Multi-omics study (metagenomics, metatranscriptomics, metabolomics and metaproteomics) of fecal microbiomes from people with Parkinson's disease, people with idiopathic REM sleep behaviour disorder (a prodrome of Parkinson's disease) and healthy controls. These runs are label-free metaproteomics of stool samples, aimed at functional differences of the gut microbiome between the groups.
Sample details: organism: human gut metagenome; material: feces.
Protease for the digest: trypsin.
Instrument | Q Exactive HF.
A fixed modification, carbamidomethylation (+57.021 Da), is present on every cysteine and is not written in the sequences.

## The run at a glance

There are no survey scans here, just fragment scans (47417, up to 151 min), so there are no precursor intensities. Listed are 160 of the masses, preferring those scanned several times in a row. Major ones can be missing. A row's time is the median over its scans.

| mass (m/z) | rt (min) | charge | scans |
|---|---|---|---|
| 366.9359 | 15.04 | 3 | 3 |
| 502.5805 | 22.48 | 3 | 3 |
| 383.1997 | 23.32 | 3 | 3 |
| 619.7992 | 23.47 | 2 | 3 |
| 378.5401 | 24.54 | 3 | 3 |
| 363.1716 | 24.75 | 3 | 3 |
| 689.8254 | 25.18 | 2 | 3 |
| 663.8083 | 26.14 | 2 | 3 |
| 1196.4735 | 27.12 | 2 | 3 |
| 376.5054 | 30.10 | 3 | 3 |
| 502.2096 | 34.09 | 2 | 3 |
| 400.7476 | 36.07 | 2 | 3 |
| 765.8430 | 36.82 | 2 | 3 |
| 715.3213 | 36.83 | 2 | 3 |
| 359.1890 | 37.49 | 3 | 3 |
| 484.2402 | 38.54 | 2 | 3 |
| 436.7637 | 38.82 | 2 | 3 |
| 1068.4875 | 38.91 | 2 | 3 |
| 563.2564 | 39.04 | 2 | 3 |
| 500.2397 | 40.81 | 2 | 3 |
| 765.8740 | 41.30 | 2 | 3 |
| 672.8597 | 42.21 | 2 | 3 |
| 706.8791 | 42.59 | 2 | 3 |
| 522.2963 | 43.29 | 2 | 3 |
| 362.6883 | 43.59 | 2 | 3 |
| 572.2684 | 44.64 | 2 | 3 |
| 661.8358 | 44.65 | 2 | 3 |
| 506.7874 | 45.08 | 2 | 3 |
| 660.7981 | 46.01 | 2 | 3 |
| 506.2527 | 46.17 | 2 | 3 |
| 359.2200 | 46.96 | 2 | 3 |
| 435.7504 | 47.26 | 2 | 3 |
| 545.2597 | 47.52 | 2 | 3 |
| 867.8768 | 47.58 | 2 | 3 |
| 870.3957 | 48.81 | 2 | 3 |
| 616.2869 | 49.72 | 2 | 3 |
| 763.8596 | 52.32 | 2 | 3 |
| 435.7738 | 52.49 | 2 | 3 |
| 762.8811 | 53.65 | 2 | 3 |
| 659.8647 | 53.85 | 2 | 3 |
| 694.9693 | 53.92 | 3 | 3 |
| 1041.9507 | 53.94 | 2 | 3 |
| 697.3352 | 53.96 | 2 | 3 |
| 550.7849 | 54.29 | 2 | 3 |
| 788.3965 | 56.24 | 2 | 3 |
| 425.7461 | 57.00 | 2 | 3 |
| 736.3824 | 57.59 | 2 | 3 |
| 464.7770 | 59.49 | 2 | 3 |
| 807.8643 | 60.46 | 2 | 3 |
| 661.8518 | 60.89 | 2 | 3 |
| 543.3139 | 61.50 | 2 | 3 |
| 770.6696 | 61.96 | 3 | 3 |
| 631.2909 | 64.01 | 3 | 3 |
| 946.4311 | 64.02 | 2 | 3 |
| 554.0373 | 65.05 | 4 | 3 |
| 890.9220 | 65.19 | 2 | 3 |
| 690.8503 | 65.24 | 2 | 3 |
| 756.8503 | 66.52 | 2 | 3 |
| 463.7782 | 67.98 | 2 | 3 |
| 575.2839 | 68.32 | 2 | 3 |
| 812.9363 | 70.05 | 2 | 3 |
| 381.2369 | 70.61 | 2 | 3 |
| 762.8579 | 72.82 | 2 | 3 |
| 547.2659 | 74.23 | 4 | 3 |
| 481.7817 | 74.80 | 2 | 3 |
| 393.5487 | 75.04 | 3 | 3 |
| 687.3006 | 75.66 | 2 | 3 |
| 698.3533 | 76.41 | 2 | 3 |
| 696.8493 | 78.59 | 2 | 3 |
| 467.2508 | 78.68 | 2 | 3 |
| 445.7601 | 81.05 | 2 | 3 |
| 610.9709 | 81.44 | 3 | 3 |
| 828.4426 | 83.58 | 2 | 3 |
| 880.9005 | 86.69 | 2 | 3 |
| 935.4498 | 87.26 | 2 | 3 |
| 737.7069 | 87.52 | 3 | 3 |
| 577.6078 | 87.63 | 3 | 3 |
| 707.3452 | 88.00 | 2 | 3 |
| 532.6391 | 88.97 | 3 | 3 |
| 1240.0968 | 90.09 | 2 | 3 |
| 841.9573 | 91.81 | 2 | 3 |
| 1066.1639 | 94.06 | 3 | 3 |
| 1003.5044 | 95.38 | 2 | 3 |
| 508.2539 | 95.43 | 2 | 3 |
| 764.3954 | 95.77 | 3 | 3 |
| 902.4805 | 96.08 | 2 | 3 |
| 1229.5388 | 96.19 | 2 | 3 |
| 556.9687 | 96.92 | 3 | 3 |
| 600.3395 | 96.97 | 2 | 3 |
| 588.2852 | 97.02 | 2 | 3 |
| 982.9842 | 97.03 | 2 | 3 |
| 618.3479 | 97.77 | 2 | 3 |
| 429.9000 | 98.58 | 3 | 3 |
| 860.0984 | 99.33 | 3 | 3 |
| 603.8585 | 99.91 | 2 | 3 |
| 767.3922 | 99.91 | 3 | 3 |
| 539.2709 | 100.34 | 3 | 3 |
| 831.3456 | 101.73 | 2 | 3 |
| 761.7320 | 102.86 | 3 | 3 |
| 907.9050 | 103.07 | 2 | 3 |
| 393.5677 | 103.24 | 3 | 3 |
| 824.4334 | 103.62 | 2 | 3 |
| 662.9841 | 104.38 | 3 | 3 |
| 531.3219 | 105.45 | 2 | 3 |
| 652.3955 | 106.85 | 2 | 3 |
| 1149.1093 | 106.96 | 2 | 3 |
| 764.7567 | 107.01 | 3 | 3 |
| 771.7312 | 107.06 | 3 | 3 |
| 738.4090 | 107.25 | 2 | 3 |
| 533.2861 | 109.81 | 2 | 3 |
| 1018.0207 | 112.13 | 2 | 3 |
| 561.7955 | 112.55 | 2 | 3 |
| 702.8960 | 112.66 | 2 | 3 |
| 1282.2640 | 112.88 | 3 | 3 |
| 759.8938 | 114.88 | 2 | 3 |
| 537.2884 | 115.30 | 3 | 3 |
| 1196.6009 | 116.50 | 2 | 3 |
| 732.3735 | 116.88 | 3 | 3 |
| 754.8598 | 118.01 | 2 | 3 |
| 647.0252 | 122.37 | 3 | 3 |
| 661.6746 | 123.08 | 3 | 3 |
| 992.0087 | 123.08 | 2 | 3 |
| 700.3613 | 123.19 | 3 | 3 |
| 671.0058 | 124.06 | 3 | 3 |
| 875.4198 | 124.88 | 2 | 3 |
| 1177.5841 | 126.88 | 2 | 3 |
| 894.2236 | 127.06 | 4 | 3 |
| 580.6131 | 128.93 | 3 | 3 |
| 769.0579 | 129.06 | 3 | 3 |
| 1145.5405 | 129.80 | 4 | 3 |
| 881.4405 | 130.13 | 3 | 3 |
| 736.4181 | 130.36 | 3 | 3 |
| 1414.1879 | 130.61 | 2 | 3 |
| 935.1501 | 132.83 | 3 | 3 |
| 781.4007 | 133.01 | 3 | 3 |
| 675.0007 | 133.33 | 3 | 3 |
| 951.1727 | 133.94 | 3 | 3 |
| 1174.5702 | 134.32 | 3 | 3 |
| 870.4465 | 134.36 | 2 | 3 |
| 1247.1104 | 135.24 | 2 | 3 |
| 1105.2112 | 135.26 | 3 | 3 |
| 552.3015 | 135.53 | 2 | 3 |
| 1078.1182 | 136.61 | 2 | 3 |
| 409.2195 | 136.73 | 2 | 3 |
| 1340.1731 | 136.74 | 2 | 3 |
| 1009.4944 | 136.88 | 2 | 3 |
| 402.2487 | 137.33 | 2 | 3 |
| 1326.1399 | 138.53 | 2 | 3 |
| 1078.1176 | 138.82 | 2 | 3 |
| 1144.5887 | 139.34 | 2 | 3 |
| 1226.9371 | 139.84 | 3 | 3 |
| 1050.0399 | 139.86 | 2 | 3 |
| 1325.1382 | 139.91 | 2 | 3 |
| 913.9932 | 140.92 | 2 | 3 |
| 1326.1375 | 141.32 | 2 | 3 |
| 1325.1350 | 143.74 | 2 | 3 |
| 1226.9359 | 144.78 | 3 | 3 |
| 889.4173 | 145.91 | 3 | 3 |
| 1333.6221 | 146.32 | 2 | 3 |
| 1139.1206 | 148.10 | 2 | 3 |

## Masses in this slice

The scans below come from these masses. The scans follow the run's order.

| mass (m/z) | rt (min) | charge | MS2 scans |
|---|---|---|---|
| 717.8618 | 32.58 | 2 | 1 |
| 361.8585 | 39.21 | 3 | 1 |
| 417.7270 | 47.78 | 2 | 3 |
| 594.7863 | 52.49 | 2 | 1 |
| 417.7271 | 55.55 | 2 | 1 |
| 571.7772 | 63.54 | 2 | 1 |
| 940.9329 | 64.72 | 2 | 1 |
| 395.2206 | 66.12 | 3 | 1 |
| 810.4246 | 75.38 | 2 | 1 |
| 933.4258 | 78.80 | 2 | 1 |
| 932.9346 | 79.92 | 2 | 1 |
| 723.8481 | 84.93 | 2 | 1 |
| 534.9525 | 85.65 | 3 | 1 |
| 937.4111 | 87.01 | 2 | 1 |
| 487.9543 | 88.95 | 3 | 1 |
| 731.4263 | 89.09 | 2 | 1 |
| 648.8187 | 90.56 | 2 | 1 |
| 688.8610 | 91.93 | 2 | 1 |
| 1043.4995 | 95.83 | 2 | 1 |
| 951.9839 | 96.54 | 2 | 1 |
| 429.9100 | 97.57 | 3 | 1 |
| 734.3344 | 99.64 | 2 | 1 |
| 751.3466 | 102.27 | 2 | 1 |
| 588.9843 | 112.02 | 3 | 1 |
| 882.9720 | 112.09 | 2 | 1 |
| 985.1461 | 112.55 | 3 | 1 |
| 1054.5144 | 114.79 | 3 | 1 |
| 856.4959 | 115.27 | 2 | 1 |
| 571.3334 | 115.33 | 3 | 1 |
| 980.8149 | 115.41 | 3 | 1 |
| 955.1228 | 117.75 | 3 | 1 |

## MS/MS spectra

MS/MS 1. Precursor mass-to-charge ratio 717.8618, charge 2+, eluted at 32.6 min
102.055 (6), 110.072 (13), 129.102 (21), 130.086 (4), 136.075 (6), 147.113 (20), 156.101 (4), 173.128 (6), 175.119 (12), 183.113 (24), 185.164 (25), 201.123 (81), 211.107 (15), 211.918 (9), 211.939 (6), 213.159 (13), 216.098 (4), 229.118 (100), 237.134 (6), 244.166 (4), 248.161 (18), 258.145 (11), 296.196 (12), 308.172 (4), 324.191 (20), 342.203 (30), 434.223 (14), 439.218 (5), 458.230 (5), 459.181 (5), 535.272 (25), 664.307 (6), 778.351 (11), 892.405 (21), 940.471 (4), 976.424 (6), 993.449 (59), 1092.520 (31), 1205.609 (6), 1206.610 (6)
Peptide matches:
1. EVIVTNNETGETK via the M+1 peak: near certain
Fragment assignments: 147.113 -> y(1) | 248.161 -> y(2) | 434.223 -> y(4) | 535.272 -> y(5) | 664.307 -> y(6) | 778.351 -> y(7) | 892.405 -> y(8) | 993.449 -> y(9) | 1092.520 -> y(10) | 1205.609 -> y(11) | 229.118 -> b(2) | 342.203 -> b(3) | 129.102 -> y(1)-H2O | 130.086 -> y(1)-NH3 | 976.424 -> y(9)-NH3 | 211.107 -> b(2)-H2O | 324.191 -> b(3)-H2O | 102.055 -> a(1) | 201.123 -> a(2) | 185.164 -> internal VI-CO | 213.159 -> internal VI | 216.098 -> internal TN | 459.181 -> internal TNNE | 1206.610 -> y(11)+i

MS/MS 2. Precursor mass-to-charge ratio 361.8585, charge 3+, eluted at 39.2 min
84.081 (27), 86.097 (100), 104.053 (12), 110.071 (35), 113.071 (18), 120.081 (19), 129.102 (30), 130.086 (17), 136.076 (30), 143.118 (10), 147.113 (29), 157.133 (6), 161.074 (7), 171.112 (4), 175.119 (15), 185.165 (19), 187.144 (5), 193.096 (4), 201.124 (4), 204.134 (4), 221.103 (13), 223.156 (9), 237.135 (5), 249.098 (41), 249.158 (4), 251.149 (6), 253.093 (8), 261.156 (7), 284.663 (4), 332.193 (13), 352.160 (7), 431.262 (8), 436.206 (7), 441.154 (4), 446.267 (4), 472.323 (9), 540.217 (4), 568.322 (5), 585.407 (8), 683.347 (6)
Peptide matches:
1. VLGMDHVAGGK: near certain
Fragment assignments: 147.113 -> y(1) | 204.134 -> y(2) | 261.156 -> y(3) | 332.193 -> y(4) | 431.262 -> y(5) | 568.322 -> y(6) | 284.663 -> y(6)²⁺ | 683.347 -> y(7) | 436.206 -> y(9)²⁺ | 129.102 -> y(1)-H2O | 130.086 -> y(1)-NH3 | 185.165 -> a(2) | 143.118 -> internal LG-CO | 171.112 -> internal LG | 237.135 -> internal HV | 253.093 -> internal DH | 352.160 -> internal DHV | 441.154 -> internal GMDH | 84.081 -> Imm-K-NH3 | 86.097 -> Imm-L/I | 104.053 -> Imm-M | 110.071 -> Imm-H

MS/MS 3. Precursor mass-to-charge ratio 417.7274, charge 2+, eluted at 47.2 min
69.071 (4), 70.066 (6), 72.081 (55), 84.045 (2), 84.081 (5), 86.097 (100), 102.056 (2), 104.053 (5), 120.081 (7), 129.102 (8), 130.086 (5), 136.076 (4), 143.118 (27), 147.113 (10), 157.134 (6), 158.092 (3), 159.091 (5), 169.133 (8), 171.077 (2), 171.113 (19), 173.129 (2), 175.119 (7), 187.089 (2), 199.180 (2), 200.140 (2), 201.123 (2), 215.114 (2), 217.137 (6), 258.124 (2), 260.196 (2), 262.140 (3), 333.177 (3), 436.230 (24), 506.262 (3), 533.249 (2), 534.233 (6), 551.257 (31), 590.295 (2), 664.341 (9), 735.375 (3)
Peptide matches:
1. VALDFGGR: very likely
Fragment assignments: 175.119 -> y(1) | 436.230 -> y(4) | 551.257 -> y(5) | 664.341 -> y(6) | 735.375 -> y(7) | 171.113 -> b(2) | 158.092 -> y(1)-NH3 | 215.114 -> y(2)-NH3 | 533.249 -> y(5)-H2O | 534.233 -> y(5)-NH3 | 143.118 -> a(2) | 72.081 -> Imm-V | 86.097 -> Imm-L/I | 120.081 -> Imm-F

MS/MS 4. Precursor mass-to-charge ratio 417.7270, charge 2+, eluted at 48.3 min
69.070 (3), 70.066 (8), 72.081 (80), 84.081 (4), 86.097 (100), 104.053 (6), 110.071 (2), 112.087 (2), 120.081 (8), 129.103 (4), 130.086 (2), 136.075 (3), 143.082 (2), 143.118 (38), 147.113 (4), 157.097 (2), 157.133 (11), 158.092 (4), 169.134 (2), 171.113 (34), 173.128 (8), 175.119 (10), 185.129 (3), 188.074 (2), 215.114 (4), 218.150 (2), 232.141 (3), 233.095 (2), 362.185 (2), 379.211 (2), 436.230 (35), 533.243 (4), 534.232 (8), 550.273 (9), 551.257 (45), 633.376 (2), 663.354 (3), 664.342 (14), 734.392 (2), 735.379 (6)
Same precursor as scan 3. Recurring here: that scan's b(2), y(1), y(4), y(5), y(6) and y(7).
Peptide matches:
1. VALDFGGR: very likely
Fragment assignments: 175.119 -> y(1) | 232.141 -> y(2) | 436.230 -> y(4) | 551.257 -> y(5) | 664.342 -> y(6) | 735.379 -> y(7) | 171.113 -> b(2) | 158.092 -> y(1)-NH3 | 215.114 -> y(2)-NH3 | 533.243 -> y(5)-H2O | 534.232 -> y(5)-NH3 | 143.118 -> a(2) | 157.133 -> internal AL-CO | 185.129 -> internal AL | 72.081 -> Imm-V | 86.097 -> Imm-L/I | 112.087 -> Imm-R-NH3 | 120.081 -> Imm-F

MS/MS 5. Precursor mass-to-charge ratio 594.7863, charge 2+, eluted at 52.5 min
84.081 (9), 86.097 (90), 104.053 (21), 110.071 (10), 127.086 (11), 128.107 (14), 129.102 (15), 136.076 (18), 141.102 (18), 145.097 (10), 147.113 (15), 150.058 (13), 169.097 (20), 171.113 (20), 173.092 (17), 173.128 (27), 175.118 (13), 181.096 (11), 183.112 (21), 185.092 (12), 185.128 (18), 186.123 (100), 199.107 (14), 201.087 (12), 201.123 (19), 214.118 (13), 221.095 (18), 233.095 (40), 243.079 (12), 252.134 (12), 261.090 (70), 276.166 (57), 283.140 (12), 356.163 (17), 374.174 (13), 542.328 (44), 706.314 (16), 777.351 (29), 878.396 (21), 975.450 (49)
Peptide matches:
1. NVPTAWEDTR: near certain
Fragment assignments: 175.118 -> y(1) | 276.166 -> y(2) | 706.314 -> y(5) | 777.351 -> y(6) | 878.396 -> y(7) | 975.450 -> y(8) | 214.118 -> b(2) | 186.123 -> a(2)

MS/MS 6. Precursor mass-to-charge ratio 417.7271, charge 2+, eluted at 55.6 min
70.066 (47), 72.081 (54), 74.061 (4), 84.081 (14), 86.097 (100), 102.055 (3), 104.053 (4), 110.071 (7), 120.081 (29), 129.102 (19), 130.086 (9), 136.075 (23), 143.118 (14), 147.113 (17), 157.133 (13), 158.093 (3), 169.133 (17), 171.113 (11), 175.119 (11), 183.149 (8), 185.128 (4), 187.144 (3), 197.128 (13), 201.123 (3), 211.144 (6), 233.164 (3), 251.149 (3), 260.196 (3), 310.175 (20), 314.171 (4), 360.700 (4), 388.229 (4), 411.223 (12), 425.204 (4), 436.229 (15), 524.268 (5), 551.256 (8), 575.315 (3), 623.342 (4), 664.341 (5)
Same precursor as scan 4, but 7 min later. Shared peaks include scan 4's b(2), y(1), y(4), y(5) and y(6).
Peptide matches:
1. VALDFGGR: likely
Fragment assignments: 175.119 -> y(1) | 436.229 -> y(4) | 551.256 -> y(5) | 664.341 -> y(6) | 171.113 -> b(2) | 158.093 -> y(1)-NH3 | 143.118 -> a(2) | 157.133 -> internal AL-CO | 185.128 -> internal AL | 72.081 -> Imm-V | 86.097 -> Imm-L/I | 120.081 -> Imm-F

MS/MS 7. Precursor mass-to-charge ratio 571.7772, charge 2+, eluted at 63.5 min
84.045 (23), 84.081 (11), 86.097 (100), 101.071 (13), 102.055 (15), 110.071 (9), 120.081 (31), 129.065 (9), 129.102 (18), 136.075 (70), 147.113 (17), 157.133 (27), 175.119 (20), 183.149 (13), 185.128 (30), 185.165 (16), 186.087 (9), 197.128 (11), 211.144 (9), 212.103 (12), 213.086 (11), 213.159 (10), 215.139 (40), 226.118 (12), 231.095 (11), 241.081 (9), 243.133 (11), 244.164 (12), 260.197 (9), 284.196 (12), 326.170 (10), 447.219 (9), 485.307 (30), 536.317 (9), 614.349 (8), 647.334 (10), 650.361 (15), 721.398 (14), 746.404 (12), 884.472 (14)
Peptide matches:
1. EEYANFTIR: near certain
Fragment assignments: 175.119 -> y(1) | 536.317 -> y(4) | 650.361 -> y(5) | 721.398 -> y(6) | 241.081 -> b(2)-H2O | 102.055 -> a(1) | 231.095 -> a(2) | 186.087 -> internal AN | 197.128 -> internal TI-H2O | 215.139 -> internal TI | 84.045 -> Imm-E-H2O | 86.097 -> Imm-L/I | 120.081 -> Imm-F | 136.075 -> Imm-Y
Further peaks fit a co-eluting peptide: AIVIVTVNEGK/2 at m/z 571.84, with 147.113 -> y(1) | 185.128 -> b(2) | 284.196 -> b(3) | 447.219 -> y(4) | 647.334 -> y(6) | 746.404 -> y(7)

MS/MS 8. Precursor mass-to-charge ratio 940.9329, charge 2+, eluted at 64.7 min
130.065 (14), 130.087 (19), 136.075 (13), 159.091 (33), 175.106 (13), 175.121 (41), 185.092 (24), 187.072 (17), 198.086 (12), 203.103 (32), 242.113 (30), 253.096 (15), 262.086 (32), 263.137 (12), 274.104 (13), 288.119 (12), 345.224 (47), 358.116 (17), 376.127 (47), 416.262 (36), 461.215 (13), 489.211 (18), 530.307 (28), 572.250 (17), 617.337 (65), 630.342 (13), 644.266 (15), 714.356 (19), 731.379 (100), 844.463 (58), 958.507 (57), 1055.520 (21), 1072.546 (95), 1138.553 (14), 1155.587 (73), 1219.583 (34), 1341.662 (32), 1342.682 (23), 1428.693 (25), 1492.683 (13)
Peptide matches:
1. TTGESWM[Oxidation]NNLNSNAGLR: near certain
Fragment assignments: 175.121 -> y(1) | 345.224 -> y(3) | 416.262 -> y(4) | 530.307 -> y(5) | 617.337 -> y(6) | 731.379 -> y(7) | 844.463 -> y(8) | 958.507 -> y(9) | 1072.546 -> y(10) | 1219.583 -> y(11) | 1492.683 -> y(13) | 203.103 -> b(2) | 714.356 -> y(7)-NH3 | 1055.520 -> y(10)-NH3 | 1155.587 -> y(11)-CH4SO | 1341.662 -> y(12)-CH4SO | 1428.693 -> y(13)-CH4SO | 185.092 -> b(2)-H2O | 242.113 -> b(3)-H2O | 644.266 -> b(6)-H2O | 175.106 -> a(2) | 187.072 -> internal GE | 262.086 -> internal M[Oxidation]N | 274.104 -> internal GES | 288.119 -> internal TGE | 376.127 -> internal M[Oxidation]NN | 489.211 -> internal M[Oxidation]NNL | 159.091 -> Imm-W

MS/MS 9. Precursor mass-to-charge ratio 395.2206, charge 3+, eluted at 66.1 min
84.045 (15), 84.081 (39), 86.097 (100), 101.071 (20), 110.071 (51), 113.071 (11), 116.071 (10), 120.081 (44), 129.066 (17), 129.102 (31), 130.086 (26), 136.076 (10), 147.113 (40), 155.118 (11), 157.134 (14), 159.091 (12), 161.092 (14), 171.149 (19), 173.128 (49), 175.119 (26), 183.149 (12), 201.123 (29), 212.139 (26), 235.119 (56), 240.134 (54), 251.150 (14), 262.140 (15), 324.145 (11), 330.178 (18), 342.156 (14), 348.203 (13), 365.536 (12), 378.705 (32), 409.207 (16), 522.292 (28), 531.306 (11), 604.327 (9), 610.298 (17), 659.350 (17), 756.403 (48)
Peptide matches:
1. AGTVVPHLFDK: near certain
Fragment assignments: 147.113 -> y(1) | 262.140 -> y(2) | 409.207 -> y(3) | 522.292 -> y(4) | 659.350 -> y(5) | 330.178 -> y(5)²⁺ | 756.403 -> y(6) | 378.705 -> y(6)²⁺ | 129.066 -> b(2) | 129.102 -> y(1)-H2O | 130.086 -> y(1)-NH3 | 101.071 -> a(2) | 173.128 -> internal TV-CO | 201.123 -> internal TV | 235.119 -> internal PH | 251.150 -> internal HL | 348.203 -> internal PHL | 610.298 -> internal PHLFD | 84.081 -> Imm-K-NH3 | 86.097 -> Imm-L/I | 110.071 -> Imm-H | 120.081 -> Imm-F

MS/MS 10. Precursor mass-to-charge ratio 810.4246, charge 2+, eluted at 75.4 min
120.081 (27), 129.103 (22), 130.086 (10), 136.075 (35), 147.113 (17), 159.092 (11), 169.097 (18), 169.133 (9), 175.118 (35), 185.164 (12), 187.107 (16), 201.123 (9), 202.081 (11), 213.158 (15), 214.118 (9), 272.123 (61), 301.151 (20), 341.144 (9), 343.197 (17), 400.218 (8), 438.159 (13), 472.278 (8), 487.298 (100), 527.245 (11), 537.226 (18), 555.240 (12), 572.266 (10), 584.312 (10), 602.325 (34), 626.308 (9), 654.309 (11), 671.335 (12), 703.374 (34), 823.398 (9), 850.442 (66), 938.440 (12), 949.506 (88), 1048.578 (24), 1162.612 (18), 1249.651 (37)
Peptide matches:
1. VGDVSNVVFTN[Deamidated]GAIAR: near certain
Fragment assignments: 175.118 -> y(1) | 487.298 -> y(5) | 602.325 -> y(6) | 703.374 -> y(7) | 850.442 -> y(8) | 949.506 -> y(9) | 1048.578 -> y(10) | 1162.612 -> y(11) | 1249.651 -> y(12) | 272.123 -> b(3) | 572.266 -> b(6) | 671.335 -> b(7) | 555.240 -> b(6)-NH3 | 654.309 -> b(7)-NH3 | 129.103 -> a(2) | 169.097 -> internal VS-H2O | 187.107 -> internal VS | 202.081 -> internal SN | 214.118 -> internal NV | 301.151 -> internal VSN | 400.218 -> internal VSNV | 120.081 -> Imm-F

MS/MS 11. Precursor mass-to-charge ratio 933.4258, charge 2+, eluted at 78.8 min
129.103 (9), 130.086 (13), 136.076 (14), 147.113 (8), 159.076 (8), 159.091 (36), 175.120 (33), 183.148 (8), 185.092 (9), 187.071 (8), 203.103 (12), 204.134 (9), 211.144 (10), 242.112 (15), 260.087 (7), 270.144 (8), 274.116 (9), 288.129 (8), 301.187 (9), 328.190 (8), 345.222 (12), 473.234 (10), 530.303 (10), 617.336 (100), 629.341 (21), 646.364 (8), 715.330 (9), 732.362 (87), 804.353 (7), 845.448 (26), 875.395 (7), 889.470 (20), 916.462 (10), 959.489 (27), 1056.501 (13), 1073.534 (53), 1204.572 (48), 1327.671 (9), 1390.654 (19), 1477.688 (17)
Against scan 8, this peptide measures about 15.01 Da lighter. Shared peaks include that scan's b(2), y(1), y(3), y(5) and y(6). Shifted by that mass: that scan's y(11) to 1204.572, y(13) to 1477.688.
Peptide matches:
1. TTGESWMNNLN[Deamidated]SNAGLR: near certain
Fragment assignments: 175.120 -> y(1) | 345.222 -> y(3) | 530.303 -> y(5) | 617.336 -> y(6) | 732.362 -> y(7) | 845.448 -> y(8) | 959.489 -> y(9) | 1073.534 -> y(10) | 1204.572 -> y(11) | 1390.654 -> y(12) | 1477.688 -> y(13) | 203.103 -> b(2) | 715.330 -> y(7)-NH3 | 1056.501 -> y(10)-NH3 | 185.092 -> b(2)-H2O | 242.112 -> b(3)-H2O | 159.076 -> internal TG | 187.071 -> internal GE | 159.091 -> Imm-W

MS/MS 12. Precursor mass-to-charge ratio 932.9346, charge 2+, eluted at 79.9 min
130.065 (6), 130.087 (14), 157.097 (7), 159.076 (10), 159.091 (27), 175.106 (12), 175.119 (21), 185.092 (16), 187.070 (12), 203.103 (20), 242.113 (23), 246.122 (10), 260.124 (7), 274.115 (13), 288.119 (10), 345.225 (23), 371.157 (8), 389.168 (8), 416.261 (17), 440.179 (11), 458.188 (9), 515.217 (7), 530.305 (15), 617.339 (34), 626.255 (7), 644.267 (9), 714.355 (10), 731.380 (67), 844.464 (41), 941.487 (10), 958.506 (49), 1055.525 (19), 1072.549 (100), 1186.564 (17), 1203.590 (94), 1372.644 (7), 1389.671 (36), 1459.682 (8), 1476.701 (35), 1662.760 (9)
Compared with scan 11, the neutral mass is about 0.98 Da lighter. The peaks in common include scan 11's b(2), y(1), y(3), y(5) and y(6). Shifted by that mass: that scan's y(7) to 731.380, y(8) to 844.464, y(9) to 958.506, y(10) to 1072.549, y(11) to 1203.590.
Peptide matches:
1. TTGESWMNNLNSNAGLR: near certain
Fragment assignments: 175.119 -> y(1) | 345.225 -> y(3) | 416.261 -> y(4) | 530.305 -> y(5) | 617.339 -> y(6) | 731.380 -> y(7) | 844.464 -> y(8) | 958.506 -> y(9) | 1072.549 -> y(10) | 1203.590 -> y(11) | 1389.671 -> y(12) | 1476.701 -> y(13) | 1662.760 -> y(15) | 203.103 -> b(2) | 260.124 -> b(3) | 389.168 -> b(4) | 714.355 -> y(7)-NH3 | 941.487 -> y(9)-NH3 | 1055.525 -> y(10)-NH3 | 1186.564 -> y(11)-NH3 | 1372.644 -> y(12)-NH3 | 1459.682 -> y(13)-NH3 | 185.092 -> b(2)-H2O | 242.113 -> b(3)-H2O | 371.157 -> b(4)-H2O | 458.188 -> b(5)-H2O | 644.267 -> b(6)-H2O | 175.106 -> a(2) | 159.076 -> internal TG | 187.070 -> internal GE | 288.119 -> internal TGE | 159.091 -> Imm-W

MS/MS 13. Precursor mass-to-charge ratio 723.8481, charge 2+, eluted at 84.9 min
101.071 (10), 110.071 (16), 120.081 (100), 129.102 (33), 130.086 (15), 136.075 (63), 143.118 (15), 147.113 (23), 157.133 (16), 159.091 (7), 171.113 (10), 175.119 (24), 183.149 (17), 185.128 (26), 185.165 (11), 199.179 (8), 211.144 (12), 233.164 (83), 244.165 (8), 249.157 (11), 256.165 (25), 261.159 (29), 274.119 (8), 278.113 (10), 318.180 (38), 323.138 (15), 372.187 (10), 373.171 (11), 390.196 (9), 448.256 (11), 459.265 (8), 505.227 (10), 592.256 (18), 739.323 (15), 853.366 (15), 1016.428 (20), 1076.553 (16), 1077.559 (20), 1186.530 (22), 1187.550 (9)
Peptide matches:
1. FIGIYNFSDQDK: near certain
Fragment assignments: 147.113 -> y(1) | 390.196 -> y(3) | 505.227 -> y(4) | 592.256 -> y(5) | 739.323 -> y(6) | 853.366 -> y(7) | 1016.428 -> y(8) | 1186.530 -> y(10) | 261.159 -> b(2) | 318.180 -> b(3) | 129.102 -> y(1)-H2O | 130.086 -> y(1)-NH3 | 372.187 -> y(3)-H2O | 373.171 -> y(3)-NH3 | 233.164 -> a(2) | 143.118 -> internal IG-CO | 171.113 -> internal IG | 278.113 -> internal YN | 101.071 -> Imm-Q | 120.081 -> Imm-F | 136.075 -> Imm-Y

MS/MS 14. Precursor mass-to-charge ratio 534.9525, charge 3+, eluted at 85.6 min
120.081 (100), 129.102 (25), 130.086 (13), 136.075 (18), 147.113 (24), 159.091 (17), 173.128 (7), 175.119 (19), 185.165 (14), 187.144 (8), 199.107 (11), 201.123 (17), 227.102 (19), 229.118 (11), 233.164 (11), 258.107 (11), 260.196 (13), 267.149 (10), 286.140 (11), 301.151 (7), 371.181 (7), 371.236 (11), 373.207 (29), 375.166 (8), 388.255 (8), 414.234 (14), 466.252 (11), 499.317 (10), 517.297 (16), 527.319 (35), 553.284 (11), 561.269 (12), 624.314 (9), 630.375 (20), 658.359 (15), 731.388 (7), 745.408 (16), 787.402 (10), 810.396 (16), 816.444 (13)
Peptide matches:
1. KGDLLMEADLEQIK: near certain
Fragment assignments: 147.113 -> y(1) | 260.196 -> y(2) | 388.255 -> y(3) | 517.297 -> y(4) | 630.375 -> y(5) | 745.408 -> y(6) | 373.207 -> y(6)²⁺ | 816.444 -> y(7) | 301.151 -> b(3) | 414.234 -> b(4) | 527.319 -> b(5) | 658.359 -> b(6) | 787.402 -> b(7) | 129.102 -> y(1)-H2O | 130.086 -> y(1)-NH3 | 199.107 -> b(4)-NH3²⁺ | 286.140 -> internal GDL

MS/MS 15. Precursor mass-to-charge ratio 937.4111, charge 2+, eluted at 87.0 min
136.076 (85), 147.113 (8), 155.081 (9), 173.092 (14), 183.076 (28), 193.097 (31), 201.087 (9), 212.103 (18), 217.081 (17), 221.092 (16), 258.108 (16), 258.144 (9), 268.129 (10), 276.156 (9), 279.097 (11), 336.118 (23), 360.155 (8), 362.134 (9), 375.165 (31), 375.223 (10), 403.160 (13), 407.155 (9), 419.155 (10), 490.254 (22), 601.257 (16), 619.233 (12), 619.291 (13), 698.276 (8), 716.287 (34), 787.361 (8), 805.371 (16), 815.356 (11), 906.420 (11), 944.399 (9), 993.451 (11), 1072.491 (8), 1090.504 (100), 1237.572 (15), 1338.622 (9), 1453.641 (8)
Peptide matches:
1. EAGYDTFPSTWEDVEK: near certain
Fragment assignments: 147.113 -> y(1) | 276.156 -> y(2) | 375.223 -> y(3) | 490.254 -> y(4) | 619.291 -> y(5) | 805.371 -> y(6) | 906.420 -> y(7) | 993.451 -> y(8) | 1090.504 -> y(9) | 1237.572 -> y(10) | 1338.622 -> y(11) | 1453.641 -> y(12) | 201.087 -> b(2) | 258.108 -> b(3) | 258.144 -> y(2)-H2O | 787.361 -> y(6)-H2O | 1072.491 -> y(9)-H2O | 183.076 -> b(2)-H2O | 403.160 -> b(4)-H2O | 619.233 -> b(6)-H2O | 173.092 -> a(2) | 193.097 -> internal GY-CO | 217.081 -> internal DT | 221.092 -> internal GY | 279.097 -> internal YD | 336.118 -> internal GYD | 375.165 -> internal STW | 407.155 -> internal AGYD | 601.257 -> internal PSTWE | 716.287 -> internal PSTWED | 136.076 -> Imm-Y

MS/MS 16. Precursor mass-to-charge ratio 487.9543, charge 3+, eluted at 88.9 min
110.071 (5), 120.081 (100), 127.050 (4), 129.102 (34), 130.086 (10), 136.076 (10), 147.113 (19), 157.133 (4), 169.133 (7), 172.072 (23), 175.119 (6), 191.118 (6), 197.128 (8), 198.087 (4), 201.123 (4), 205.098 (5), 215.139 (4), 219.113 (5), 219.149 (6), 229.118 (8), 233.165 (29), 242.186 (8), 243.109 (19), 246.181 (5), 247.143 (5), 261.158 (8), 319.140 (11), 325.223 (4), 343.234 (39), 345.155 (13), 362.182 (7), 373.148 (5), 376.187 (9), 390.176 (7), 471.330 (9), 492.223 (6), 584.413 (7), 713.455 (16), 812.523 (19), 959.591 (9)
Peptide matches:
1. IFGNAFVELKPVK: near certain
Fragment assignments: 147.113 -> y(1) | 246.181 -> y(2) | 343.234 -> y(3) | 471.330 -> y(4) | 584.413 -> y(5) | 713.455 -> y(6) | 812.523 -> y(7) | 959.591 -> y(8) | 261.158 -> b(2) | 129.102 -> y(1)-H2O | 130.086 -> y(1)-NH3 | 325.223 -> y(3)-H2O | 233.165 -> a(2) | 169.133 -> internal PV-CO | 172.072 -> internal GN | 191.118 -> internal AF-CO | 197.128 -> internal PV | 201.123 -> internal VE-CO | 205.098 -> internal FG | 219.113 -> internal AF | 219.149 -> internal FV-CO | 229.118 -> internal VE | 242.186 -> internal LK | 243.109 -> internal GNA | 247.143 -> internal FV | 319.140 -> internal FGN | 376.187 -> internal FVE | 390.176 -> internal FGNA | 120.081 -> Imm-F

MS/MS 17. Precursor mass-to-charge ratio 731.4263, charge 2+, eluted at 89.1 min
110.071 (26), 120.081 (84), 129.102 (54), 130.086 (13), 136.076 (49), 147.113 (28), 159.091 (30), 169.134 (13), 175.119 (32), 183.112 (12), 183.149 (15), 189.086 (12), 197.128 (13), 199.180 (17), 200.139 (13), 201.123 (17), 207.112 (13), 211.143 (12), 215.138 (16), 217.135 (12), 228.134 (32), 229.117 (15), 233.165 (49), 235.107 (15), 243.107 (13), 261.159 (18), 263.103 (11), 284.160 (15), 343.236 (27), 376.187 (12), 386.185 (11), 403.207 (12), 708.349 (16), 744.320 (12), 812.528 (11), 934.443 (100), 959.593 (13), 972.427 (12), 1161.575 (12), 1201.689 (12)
The same neutral mass as scan 16, at another charge and at about the same time. The peaks in common include scan 16's b(2), y(1), y(3), y(7) and y(8).
Peptide matches:
1. IFGNAFVELKPVK: very likely
Fragment assignments: 147.113 -> y(1) | 343.236 -> y(3) | 812.528 -> y(7) | 959.593 -> y(8) | 1201.689 -> y(11) | 261.159 -> b(2) | 129.102 -> y(1)-H2O | 130.086 -> y(1)-NH3 | 233.165 -> a(2) | 243.107 -> internal GNA | 376.187 -> internal FVE | 120.081 -> Imm-F

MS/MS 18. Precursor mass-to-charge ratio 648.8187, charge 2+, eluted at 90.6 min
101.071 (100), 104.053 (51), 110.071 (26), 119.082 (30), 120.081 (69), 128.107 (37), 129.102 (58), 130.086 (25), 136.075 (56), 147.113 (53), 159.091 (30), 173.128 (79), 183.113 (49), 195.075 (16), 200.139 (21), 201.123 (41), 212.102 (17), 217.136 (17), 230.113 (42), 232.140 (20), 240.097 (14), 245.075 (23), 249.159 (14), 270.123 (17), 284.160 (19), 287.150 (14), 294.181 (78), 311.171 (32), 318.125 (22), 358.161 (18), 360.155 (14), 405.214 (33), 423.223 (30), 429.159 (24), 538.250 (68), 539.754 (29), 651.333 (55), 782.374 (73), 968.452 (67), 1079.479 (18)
Peptide matches:
1. VTQWMIDEFK: toss-up
2. VTQWMLDEFK: toss-up
Fragment assignments, assuming the first: 147.113 -> y(1) | 294.181 -> y(2) | 423.223 -> y(3) | 538.250 -> y(4) | 651.333 -> y(5) | 782.374 -> y(6) | 968.452 -> y(7) | 201.123 -> b(2) | 129.102 -> y(1)-H2O | 130.086 -> y(1)-NH3 | 405.214 -> y(3)-H2O | 1079.479 -> y(8)-NH3 | 539.754 -> y(8)-H2O²⁺ | 183.113 -> b(2)-H2O | 311.171 -> b(3)-H2O | 173.128 -> a(2) | 212.102 -> internal TQ-H2O | 230.113 -> internal TQ | 245.075 -> internal DE | 318.125 -> internal WM | 358.161 -> internal IDE | 101.071 -> Imm-Q | 104.053 -> Imm-M | 120.081 -> Imm-F | 159.091 -> Imm-W

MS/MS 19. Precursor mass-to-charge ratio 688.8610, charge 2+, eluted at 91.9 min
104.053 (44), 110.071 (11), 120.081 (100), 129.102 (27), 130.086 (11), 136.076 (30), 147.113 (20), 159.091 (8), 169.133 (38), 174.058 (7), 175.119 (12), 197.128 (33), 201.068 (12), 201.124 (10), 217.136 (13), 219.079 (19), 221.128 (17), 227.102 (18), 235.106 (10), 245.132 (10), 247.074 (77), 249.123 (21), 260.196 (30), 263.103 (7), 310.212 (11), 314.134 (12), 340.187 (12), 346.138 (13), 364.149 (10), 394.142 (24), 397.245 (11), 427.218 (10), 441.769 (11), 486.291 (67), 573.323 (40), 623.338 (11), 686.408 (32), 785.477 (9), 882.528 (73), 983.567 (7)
Peptide matches:
1. MDFTPVISPELK: near certain
Fragment assignments: 147.113 -> y(1) | 260.196 -> y(2) | 486.291 -> y(4) | 573.323 -> y(5) | 686.408 -> y(6) | 785.477 -> y(7) | 882.528 -> y(8) | 441.769 -> y(8)²⁺ | 983.567 -> y(9) | 623.338 -> y(11)²⁺ | 247.074 -> b(2) | 394.142 -> b(3) | 129.102 -> y(1)-H2O | 130.086 -> y(1)-NH3 | 219.079 -> a(2) | 169.133 -> internal PV-CO | 197.128 -> internal PV | 201.124 -> internal IS | 221.128 -> internal FT-CO | 227.102 -> internal PE | 235.106 -> internal DF-CO | 249.123 -> internal FT | 263.103 -> internal DF | 310.212 -> internal PVI | 314.134 -> internal SPE | 340.187 -> internal PEL | 346.138 -> internal DFT-H2O | 364.149 -> internal DFT | 397.245 -> internal PVIS | 427.218 -> internal ISPE | 104.053 -> Imm-M | 120.081 -> Imm-F

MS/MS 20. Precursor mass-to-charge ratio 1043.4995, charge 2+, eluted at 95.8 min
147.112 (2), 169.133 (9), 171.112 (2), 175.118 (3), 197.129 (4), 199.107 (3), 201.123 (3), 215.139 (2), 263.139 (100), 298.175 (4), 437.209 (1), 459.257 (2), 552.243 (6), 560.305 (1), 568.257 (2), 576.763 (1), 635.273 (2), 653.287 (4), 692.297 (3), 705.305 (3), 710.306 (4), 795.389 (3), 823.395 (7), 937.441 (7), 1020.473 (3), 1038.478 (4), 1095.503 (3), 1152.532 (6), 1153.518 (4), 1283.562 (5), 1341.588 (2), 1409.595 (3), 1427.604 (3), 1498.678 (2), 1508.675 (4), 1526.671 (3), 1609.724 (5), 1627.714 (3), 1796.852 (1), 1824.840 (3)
Peptide matches:
1. IGEHDTGLNTGGMGSVTPVPF: near certain
Fragment assignments: 263.139 -> y(2) | 459.257 -> y(4) | 560.305 -> y(5) | 171.112 -> b(2) | 437.209 -> b(4) | 552.243 -> b(5) | 653.287 -> b(6) | 710.306 -> b(7) | 823.395 -> b(8) | 937.441 -> b(9) | 1038.478 -> b(10) | 1095.503 -> b(11) | 1152.532 -> b(12) | 576.763 -> b(12)²⁺ | 1283.562 -> b(13) | 1427.604 -> b(15) | 1526.671 -> b(16) | 1627.714 -> b(17) | 635.273 -> b(6)-H2O | 692.297 -> b(7)-H2O | 1020.473 -> b(10)-H2O | 568.257 -> b(12)-NH3²⁺ | 1409.595 -> b(15)-H2O | 705.305 -> b(15)-H2O²⁺ | 1508.675 -> b(16)-H2O | 1609.724 -> b(17)-H2O | 1498.678 -> a(16) | 169.133 -> internal PV-CO | 197.129 -> internal PV | 199.107 -> internal TP | 201.123 -> internal VT | 298.175 -> internal VTP

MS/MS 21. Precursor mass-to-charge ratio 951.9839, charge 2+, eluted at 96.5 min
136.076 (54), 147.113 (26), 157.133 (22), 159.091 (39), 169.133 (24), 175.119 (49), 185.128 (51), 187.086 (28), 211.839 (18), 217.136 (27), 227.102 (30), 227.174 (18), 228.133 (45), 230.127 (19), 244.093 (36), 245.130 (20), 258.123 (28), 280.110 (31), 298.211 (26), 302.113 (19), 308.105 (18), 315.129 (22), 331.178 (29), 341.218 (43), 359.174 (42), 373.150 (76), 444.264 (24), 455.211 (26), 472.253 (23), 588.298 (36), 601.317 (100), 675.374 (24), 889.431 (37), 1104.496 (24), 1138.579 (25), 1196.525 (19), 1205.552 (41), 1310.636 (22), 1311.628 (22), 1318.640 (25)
Peptide matches:
1. LMGGIILTGGGSNMPEIDK: very likely
Fragment assignments: 147.113 -> y(1) | 601.317 -> y(5) | 1104.496 -> y(11) | 1205.552 -> y(12) | 1318.640 -> y(13) | 245.130 -> b(2) | 359.174 -> b(4) | 472.253 -> b(5) | 217.136 -> a(2) | 331.178 -> a(4) | 444.264 -> a(5) | 228.133 -> internal GGI | 341.218 -> internal GGII | 455.211 -> internal PEID

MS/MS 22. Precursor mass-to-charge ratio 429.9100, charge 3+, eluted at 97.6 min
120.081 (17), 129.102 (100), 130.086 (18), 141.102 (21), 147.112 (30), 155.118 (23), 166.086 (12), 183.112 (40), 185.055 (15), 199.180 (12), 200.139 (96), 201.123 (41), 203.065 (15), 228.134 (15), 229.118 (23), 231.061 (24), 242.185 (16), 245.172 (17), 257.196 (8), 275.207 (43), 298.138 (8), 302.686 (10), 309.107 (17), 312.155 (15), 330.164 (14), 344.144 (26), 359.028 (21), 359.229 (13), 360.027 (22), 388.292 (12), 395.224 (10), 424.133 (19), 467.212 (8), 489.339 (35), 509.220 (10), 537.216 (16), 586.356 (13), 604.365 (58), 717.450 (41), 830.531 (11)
Peptide matches:
1. NLDDLLDTLKK: near certain
Fragment assignments: 147.112 -> y(1) | 275.207 -> y(2) | 388.292 -> y(3) | 489.339 -> y(4) | 245.172 -> y(4)²⁺ | 604.365 -> y(5) | 302.686 -> y(5)²⁺ | 717.450 -> y(6) | 359.229 -> y(6)²⁺ | 830.531 -> y(7) | 228.134 -> b(2) | 129.102 -> y(1)-H2O | 130.086 -> y(1)-NH3 | 257.196 -> y(2)-H2O | 586.356 -> y(5)-H2O | 200.139 -> a(2) | 201.123 -> internal LD-CO | 203.065 -> internal DD-CO | 229.118 -> internal LD | 231.061 -> internal DD | 242.185 -> internal LK | 312.155 -> internal LDT-H2O | 330.164 -> internal LDT | 344.144 -> internal LDD

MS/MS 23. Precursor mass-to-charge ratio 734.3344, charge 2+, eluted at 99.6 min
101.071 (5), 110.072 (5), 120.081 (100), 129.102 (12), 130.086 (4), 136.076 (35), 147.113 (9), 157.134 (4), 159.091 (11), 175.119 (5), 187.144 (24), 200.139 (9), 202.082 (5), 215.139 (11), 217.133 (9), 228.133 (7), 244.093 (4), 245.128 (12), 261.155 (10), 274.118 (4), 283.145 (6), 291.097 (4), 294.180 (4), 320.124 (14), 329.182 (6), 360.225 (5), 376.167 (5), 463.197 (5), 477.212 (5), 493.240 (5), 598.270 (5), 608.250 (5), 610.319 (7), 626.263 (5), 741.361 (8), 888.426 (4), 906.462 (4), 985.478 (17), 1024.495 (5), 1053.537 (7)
Peptide matches:
1. GDFYPFMSYVNK: near certain
Fragment assignments: 147.113 -> y(1) | 261.155 -> y(2) | 360.225 -> y(3) | 610.319 -> y(5) | 741.361 -> y(6) | 888.426 -> y(7) | 985.478 -> y(8) | 493.240 -> y(8)²⁺ | 320.124 -> b(3) | 129.102 -> y(1)-H2O | 130.086 -> y(1)-NH3 | 217.133 -> internal PF-CO | 245.128 -> internal PF | 376.167 -> internal PFM | 463.197 -> internal PFMS | 626.263 -> internal PFMSY | 120.081 -> Imm-F | 136.076 -> Imm-Y

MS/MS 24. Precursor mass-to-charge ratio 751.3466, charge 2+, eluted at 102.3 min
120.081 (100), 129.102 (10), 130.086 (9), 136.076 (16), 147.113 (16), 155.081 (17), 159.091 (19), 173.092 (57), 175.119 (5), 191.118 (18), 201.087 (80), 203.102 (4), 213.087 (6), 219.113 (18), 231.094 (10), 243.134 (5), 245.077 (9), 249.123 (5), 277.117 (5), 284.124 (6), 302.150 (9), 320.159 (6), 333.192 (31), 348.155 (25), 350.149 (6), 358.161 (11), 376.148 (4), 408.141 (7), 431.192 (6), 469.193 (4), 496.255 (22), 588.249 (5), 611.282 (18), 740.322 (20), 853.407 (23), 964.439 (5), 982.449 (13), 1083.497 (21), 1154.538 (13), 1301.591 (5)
Peptide matches:
1. AEFATEIEDYWK: near certain
Fragment assignments: 147.113 -> y(1) | 333.192 -> y(2) | 496.255 -> y(3) | 611.282 -> y(4) | 740.322 -> y(5) | 853.407 -> y(6) | 982.449 -> y(7) | 1083.497 -> y(8) | 1154.538 -> y(9) | 201.087 -> b(2) | 348.155 -> b(3) | 129.102 -> y(1)-H2O | 130.086 -> y(1)-NH3 | 964.439 -> y(7)-H2O | 173.092 -> a(2) | 320.159 -> a(3) | 191.118 -> internal FA-CO | 219.113 -> internal FA | 243.134 -> internal EI | 245.077 -> internal ED | 249.123 -> internal EF-CO | 277.117 -> internal EF | 350.149 -> internal YW | 358.161 -> internal IED | 408.141 -> internal EDY | 120.081 -> Imm-F | 136.076 -> Imm-Y | 159.091 -> Imm-W

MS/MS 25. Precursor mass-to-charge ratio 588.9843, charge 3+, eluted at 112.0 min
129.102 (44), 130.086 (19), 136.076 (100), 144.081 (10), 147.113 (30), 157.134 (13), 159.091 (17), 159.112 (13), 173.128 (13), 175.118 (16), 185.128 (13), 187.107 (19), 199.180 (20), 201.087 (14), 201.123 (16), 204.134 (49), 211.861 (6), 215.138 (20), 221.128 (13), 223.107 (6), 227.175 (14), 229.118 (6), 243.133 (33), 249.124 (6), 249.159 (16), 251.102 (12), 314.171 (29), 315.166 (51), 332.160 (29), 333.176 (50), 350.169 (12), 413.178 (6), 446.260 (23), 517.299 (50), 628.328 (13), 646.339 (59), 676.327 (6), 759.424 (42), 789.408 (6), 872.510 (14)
Peptide matches:
1. VSYISTGGGALLEAIEGK: near certain
Fragment assignments: 147.113 -> y(1) | 204.134 -> y(2) | 333.176 -> y(3) | 446.260 -> y(4) | 517.299 -> y(5) | 646.339 -> y(6) | 759.424 -> y(7) | 872.510 -> y(8) | 187.107 -> b(2) | 350.169 -> b(3) | 129.102 -> y(1)-H2O | 130.086 -> y(1)-NH3 | 315.166 -> y(3)-H2O | 628.328 -> y(6)-H2O | 332.160 -> b(3)-H2O | 159.112 -> a(2) | 157.134 -> internal AL-CO | 173.128 -> internal IS-CO | 185.128 -> internal AL | 199.180 -> internal LL-CO | 201.087 -> internal EA | 201.123 -> internal IS | 215.138 -> internal LE-CO | 223.107 -> internal SY-CO | 227.175 -> internal LL | 243.133 -> internal LE | 251.102 -> internal SY | 314.171 -> internal LEA | 136.076 -> Imm-Y

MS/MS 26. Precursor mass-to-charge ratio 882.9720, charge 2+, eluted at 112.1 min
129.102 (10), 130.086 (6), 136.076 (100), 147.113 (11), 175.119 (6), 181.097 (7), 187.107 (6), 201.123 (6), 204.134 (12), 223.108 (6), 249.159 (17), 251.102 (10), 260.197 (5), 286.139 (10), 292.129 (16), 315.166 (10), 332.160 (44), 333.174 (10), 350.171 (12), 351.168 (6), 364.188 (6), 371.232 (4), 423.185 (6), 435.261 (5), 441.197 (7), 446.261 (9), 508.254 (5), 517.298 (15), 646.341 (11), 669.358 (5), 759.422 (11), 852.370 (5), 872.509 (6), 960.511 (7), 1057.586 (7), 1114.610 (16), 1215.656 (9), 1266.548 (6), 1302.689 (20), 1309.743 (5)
The same neutral mass as scan 25, at another charge and at about the same time. Shared peaks include that scan's y(1), y(2), y(3), y(4), y(5), y(6), y(7) and y(8).
Peptide matches:
1. VSYISTGGGALLEAIEGK: near certain
Fragment assignments: 147.113 -> y(1) | 204.134 -> y(2) | 333.174 -> y(3) | 446.261 -> y(4) | 517.298 -> y(5) | 646.341 -> y(6) | 759.422 -> y(7) | 872.509 -> y(8) | 1057.586 -> y(11) | 1114.610 -> y(12) | 1215.656 -> y(13) | 1302.689 -> y(14) | 187.107 -> b(2) | 350.171 -> b(3) | 129.102 -> y(1)-H2O | 130.086 -> y(1)-NH3 | 315.166 -> y(3)-H2O | 332.160 -> b(3)-H2O | 201.123 -> internal IS | 223.108 -> internal SY-CO | 251.102 -> internal SY | 364.188 -> internal SYI | 136.076 -> Imm-Y

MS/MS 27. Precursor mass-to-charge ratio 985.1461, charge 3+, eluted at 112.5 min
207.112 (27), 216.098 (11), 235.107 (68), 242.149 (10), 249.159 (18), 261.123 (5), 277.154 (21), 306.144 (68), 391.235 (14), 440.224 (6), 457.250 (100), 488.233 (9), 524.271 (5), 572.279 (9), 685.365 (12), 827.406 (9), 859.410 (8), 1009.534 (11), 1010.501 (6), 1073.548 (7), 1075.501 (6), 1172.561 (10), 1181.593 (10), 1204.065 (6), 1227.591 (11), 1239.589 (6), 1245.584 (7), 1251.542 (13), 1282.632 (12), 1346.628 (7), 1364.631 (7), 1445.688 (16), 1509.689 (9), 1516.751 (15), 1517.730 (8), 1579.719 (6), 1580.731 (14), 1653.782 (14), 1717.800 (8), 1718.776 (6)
Peptide matches:
1. YAAIQSGIMSTIHAYTGDQM[Oxidation]ILDGPQR: near certain
Fragment assignments: 457.250 -> y(4) | 572.279 -> y(5) | 685.365 -> y(6) | 1073.548 -> y(9) | 1245.584 -> y(11) | 1346.628 -> y(12) | 1509.689 -> y(13) | 1580.731 -> y(14) | 1717.800 -> y(15) | 859.410 -> y(15)²⁺ | 1075.501 -> y(19)²⁺ | 1204.065 -> y(22)²⁺ | 235.107 -> b(2) | 306.144 -> b(3) | 440.224 -> y(4)-NH3 | 1009.534 -> y(9)-CH4SO | 1181.593 -> y(11)-CH4SO | 1227.591 -> y(11)-H2O | 1282.632 -> y(12)-CH4SO | 827.406 -> y(15)-CH4SO²⁺ | 207.112 -> a(2) | 216.098 -> internal QS | 242.149 -> internal IQ

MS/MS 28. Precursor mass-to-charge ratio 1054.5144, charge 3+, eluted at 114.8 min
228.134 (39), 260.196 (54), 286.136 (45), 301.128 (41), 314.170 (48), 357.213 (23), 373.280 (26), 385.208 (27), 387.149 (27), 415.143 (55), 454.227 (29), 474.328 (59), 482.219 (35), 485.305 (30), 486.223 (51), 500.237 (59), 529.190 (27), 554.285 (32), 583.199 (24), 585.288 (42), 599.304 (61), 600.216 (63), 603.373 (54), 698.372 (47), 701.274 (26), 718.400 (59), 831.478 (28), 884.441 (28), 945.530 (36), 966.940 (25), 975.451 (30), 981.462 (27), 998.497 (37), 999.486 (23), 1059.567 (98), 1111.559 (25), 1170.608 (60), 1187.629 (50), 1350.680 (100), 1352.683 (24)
Peptide matches:
1. IGDVDVVWNITPSDDNAYQNNLDETLLK: near certain
Fragment assignments: 260.196 -> y(2) | 373.280 -> y(3) | 474.328 -> y(4) | 603.373 -> y(5) | 718.400 -> y(6) | 831.478 -> y(7) | 945.530 -> y(8) | 1059.567 -> y(9) | 1187.629 -> y(10) | 1350.680 -> y(11) | 975.451 -> y(17)²⁺ | 286.136 -> b(3) | 385.208 -> b(4) | 500.237 -> b(5) | 599.304 -> b(6) | 698.372 -> b(7) | 884.441 -> b(8) | 998.497 -> b(9) | 1111.559 -> b(10) | 1170.608 -> y(10)-NH3 | 966.940 -> y(17)-NH3²⁺ | 482.219 -> b(5)-H2O | 981.462 -> b(9)-NH3 | 357.213 -> a(4) | 228.134 -> internal NI | 301.128 -> internal WN | 314.170 -> internal VDV | 387.149 -> internal GDVD | 415.143 -> internal PSDD | 529.190 -> internal PSDDN

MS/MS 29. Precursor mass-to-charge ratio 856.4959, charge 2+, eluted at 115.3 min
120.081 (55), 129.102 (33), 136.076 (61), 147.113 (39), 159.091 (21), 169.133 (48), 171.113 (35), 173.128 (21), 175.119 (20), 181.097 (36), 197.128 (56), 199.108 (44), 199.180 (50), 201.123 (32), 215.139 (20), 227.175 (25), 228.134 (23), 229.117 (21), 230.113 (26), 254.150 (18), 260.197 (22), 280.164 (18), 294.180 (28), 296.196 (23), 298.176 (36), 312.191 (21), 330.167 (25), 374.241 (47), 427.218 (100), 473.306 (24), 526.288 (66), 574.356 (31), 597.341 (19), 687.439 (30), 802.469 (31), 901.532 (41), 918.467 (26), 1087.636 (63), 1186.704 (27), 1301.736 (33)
Peptide matches:
1. VPTLDVSVVDLTVNLK: near certain
Fragment assignments: 147.113 -> y(1) | 260.197 -> y(2) | 374.241 -> y(3) | 473.306 -> y(4) | 574.356 -> y(5) | 687.439 -> y(6) | 802.469 -> y(7) | 901.532 -> y(8) | 1087.636 -> y(10) | 1186.704 -> y(11) | 1301.736 -> y(12) | 197.128 -> b(2) | 298.176 -> b(3) | 526.288 -> b(5) | 129.102 -> y(1)-H2O | 280.164 -> b(3)-H2O | 169.133 -> a(2) | 171.113 -> internal PT-CO | 173.128 -> internal TV-CO | 181.097 -> internal PT-H2O | 199.108 -> internal PT | 201.123 -> internal TV | 215.139 -> internal TL | 228.134 -> internal NL | 229.117 -> internal LD | 294.180 -> internal PTL-H2O | 312.191 -> internal PTL | 330.167 -> internal TLD | 427.218 -> internal PTLD

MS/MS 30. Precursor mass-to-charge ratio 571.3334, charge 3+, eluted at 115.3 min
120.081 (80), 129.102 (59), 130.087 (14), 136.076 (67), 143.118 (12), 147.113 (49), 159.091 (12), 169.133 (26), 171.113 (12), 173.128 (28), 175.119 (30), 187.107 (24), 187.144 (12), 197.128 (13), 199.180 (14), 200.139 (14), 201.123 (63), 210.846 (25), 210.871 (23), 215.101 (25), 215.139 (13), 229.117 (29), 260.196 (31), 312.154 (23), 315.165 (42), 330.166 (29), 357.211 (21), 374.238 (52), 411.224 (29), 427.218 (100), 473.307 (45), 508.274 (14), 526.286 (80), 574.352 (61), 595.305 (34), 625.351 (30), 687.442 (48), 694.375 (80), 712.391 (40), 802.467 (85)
The same neutral mass as scan 29, in a different charge state and at about the same time. Recurring here: that scan's b(5), y(1), y(2), y(3), y(4), y(5), y(6) and y(7).
Peptide matches:
1. VPTLDVSVVDLTVNLK: near certain
Fragment assignments: 147.113 -> y(1) | 260.196 -> y(2) | 374.238 -> y(3) | 473.307 -> y(4) | 574.352 -> y(5) | 687.442 -> y(6) | 802.467 -> y(7) | 197.128 -> b(2) | 526.286 -> b(5) | 625.351 -> b(6) | 712.391 -> b(7) | 129.102 -> y(1)-H2O | 130.087 -> y(1)-NH3 | 357.211 -> y(3)-NH3 | 508.274 -> b(5)-H2O | 694.375 -> b(7)-H2O | 169.133 -> a(2) | 173.128 -> internal TV-CO | 187.107 -> internal VS | 187.144 -> internal TL-CO | 201.123 -> internal TV | 215.101 -> internal DV | 215.139 -> internal TL | 229.117 -> internal LD | 312.154 -> internal TLD-H2O | 315.165 -> internal TVN | 330.166 -> internal TLD | 427.218 -> internal PTLD

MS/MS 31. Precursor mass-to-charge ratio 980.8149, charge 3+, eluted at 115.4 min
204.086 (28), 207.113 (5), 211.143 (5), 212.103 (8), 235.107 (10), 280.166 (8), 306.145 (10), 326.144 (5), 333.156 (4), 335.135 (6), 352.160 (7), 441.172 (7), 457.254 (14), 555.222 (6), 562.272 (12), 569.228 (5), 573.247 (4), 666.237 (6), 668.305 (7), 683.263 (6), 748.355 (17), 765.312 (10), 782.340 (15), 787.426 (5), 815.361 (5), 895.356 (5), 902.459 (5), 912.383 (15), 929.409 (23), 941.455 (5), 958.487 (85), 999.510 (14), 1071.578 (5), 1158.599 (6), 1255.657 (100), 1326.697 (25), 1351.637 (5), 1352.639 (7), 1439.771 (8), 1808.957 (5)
Peptide matches:
1. YAAIQSGIMSTIHAYTGDQMILDGPQR via the M+3 peak: long shot
Fragment assignments: 457.254 -> y(4) | 958.487 -> y(17)²⁺ | 235.107 -> b(2) | 306.145 -> b(3) | 207.113 -> a(2)

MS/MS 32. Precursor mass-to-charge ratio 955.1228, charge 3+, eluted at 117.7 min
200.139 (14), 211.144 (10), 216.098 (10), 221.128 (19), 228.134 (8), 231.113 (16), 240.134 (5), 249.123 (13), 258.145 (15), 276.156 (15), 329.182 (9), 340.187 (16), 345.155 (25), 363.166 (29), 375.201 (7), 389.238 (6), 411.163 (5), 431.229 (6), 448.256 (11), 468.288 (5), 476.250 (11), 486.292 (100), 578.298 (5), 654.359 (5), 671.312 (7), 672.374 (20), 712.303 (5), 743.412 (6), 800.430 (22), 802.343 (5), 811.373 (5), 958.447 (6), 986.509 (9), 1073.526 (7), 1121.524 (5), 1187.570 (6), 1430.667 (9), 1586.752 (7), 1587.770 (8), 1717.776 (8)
Peptide matches:
1. FTNLFLDSAHMGVGGENSWGAWPLEK: near certain
Fragment assignments: 276.156 -> y(2) | 389.238 -> y(3) | 486.292 -> y(4) | 672.374 -> y(5) | 743.412 -> y(6) | 800.430 -> y(7) | 986.509 -> y(8) | 1073.526 -> y(9) | 1187.570 -> y(10) | 1430.667 -> y(13) | 1586.752 -> y(15) | 1717.776 -> y(16) | 249.123 -> b(2) | 363.166 -> b(3) | 476.250 -> b(4) | 258.145 -> y(2)-H2O | 468.288 -> y(4)-H2O | 654.359 -> y(5)-H2O | 231.113 -> b(2)-H2O | 345.155 -> b(3)-H2O | 221.128 -> a(2) | 448.256 -> a(4) | 200.139 -> internal NL-CO | 211.144 -> internal PL | 216.098 -> internal TN | 228.134 -> internal NL | 329.182 -> internal TNL | 340.187 -> internal PLE | 375.201 -> internal NLF | 411.163 -> internal DSAH

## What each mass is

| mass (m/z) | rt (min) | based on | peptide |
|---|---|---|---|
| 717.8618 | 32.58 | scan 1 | EVIVTNNETGETK via the M+1 peak |
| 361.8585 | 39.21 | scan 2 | VLGMDHVAGGK |
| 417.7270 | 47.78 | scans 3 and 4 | VALDFGGR |
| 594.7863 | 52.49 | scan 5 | NVPTAWEDTR |
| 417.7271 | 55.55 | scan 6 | VALDFGGR (uncertain) |
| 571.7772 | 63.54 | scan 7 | EEYANFTIR |
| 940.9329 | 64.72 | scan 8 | TTGESWM[Oxidation]NNLNSNAGLR |
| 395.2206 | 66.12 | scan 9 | AGTVVPHLFDK |
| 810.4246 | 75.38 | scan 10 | VGDVSNVVFTN[Deamidated]GAIAR |
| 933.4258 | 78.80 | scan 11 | TTGESWMNNLN[Deamidated]SNAGLR |
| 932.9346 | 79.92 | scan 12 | TTGESWMNNLNSNAGLR |
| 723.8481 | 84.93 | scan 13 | FIGIYNFSDQDK |
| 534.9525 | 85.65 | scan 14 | KGDLLMEADLEQIK |
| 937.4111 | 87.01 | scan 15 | EAGYDTFPSTWEDVEK |
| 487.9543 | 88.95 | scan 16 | IFGNAFVELKPVK |
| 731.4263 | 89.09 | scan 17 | IFGNAFVELKPVK |
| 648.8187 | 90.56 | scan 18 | VTQWMIDEFK (I or L uncertain) |
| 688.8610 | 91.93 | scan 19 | MDFTPVISPELK |
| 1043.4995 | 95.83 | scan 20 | IGEHDTGLNTGGMGSVTPVPF |
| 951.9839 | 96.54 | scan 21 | LMGGIILTGGGSNMPEIDK |
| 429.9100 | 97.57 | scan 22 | NLDDLLDTLKK |
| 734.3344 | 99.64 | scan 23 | GDFYPFMSYVNK |
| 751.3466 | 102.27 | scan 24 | AEFATEIEDYWK |
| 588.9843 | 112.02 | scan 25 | VSYISTGGGALLEAIEGK |
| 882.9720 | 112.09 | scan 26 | VSYISTGGGALLEAIEGK |
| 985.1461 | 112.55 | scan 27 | YAAIQSGIMSTIHAYTGDQM[Oxidation]ILDGPQR |
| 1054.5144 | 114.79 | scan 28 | IGDVDVVWNITPSDDNAYQNNLDETLLK |
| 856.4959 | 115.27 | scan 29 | VPTLDVSVVDLTVNLK |
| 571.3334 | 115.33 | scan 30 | VPTLDVSVVDLTVNLK |
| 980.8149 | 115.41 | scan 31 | YAAIQSGIMSTIHAYTGDQMILDGPQR via the M+3 peak (only a guess) |
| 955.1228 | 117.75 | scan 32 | FTNLFLDSAHMGVGGENSWGAWPLEK |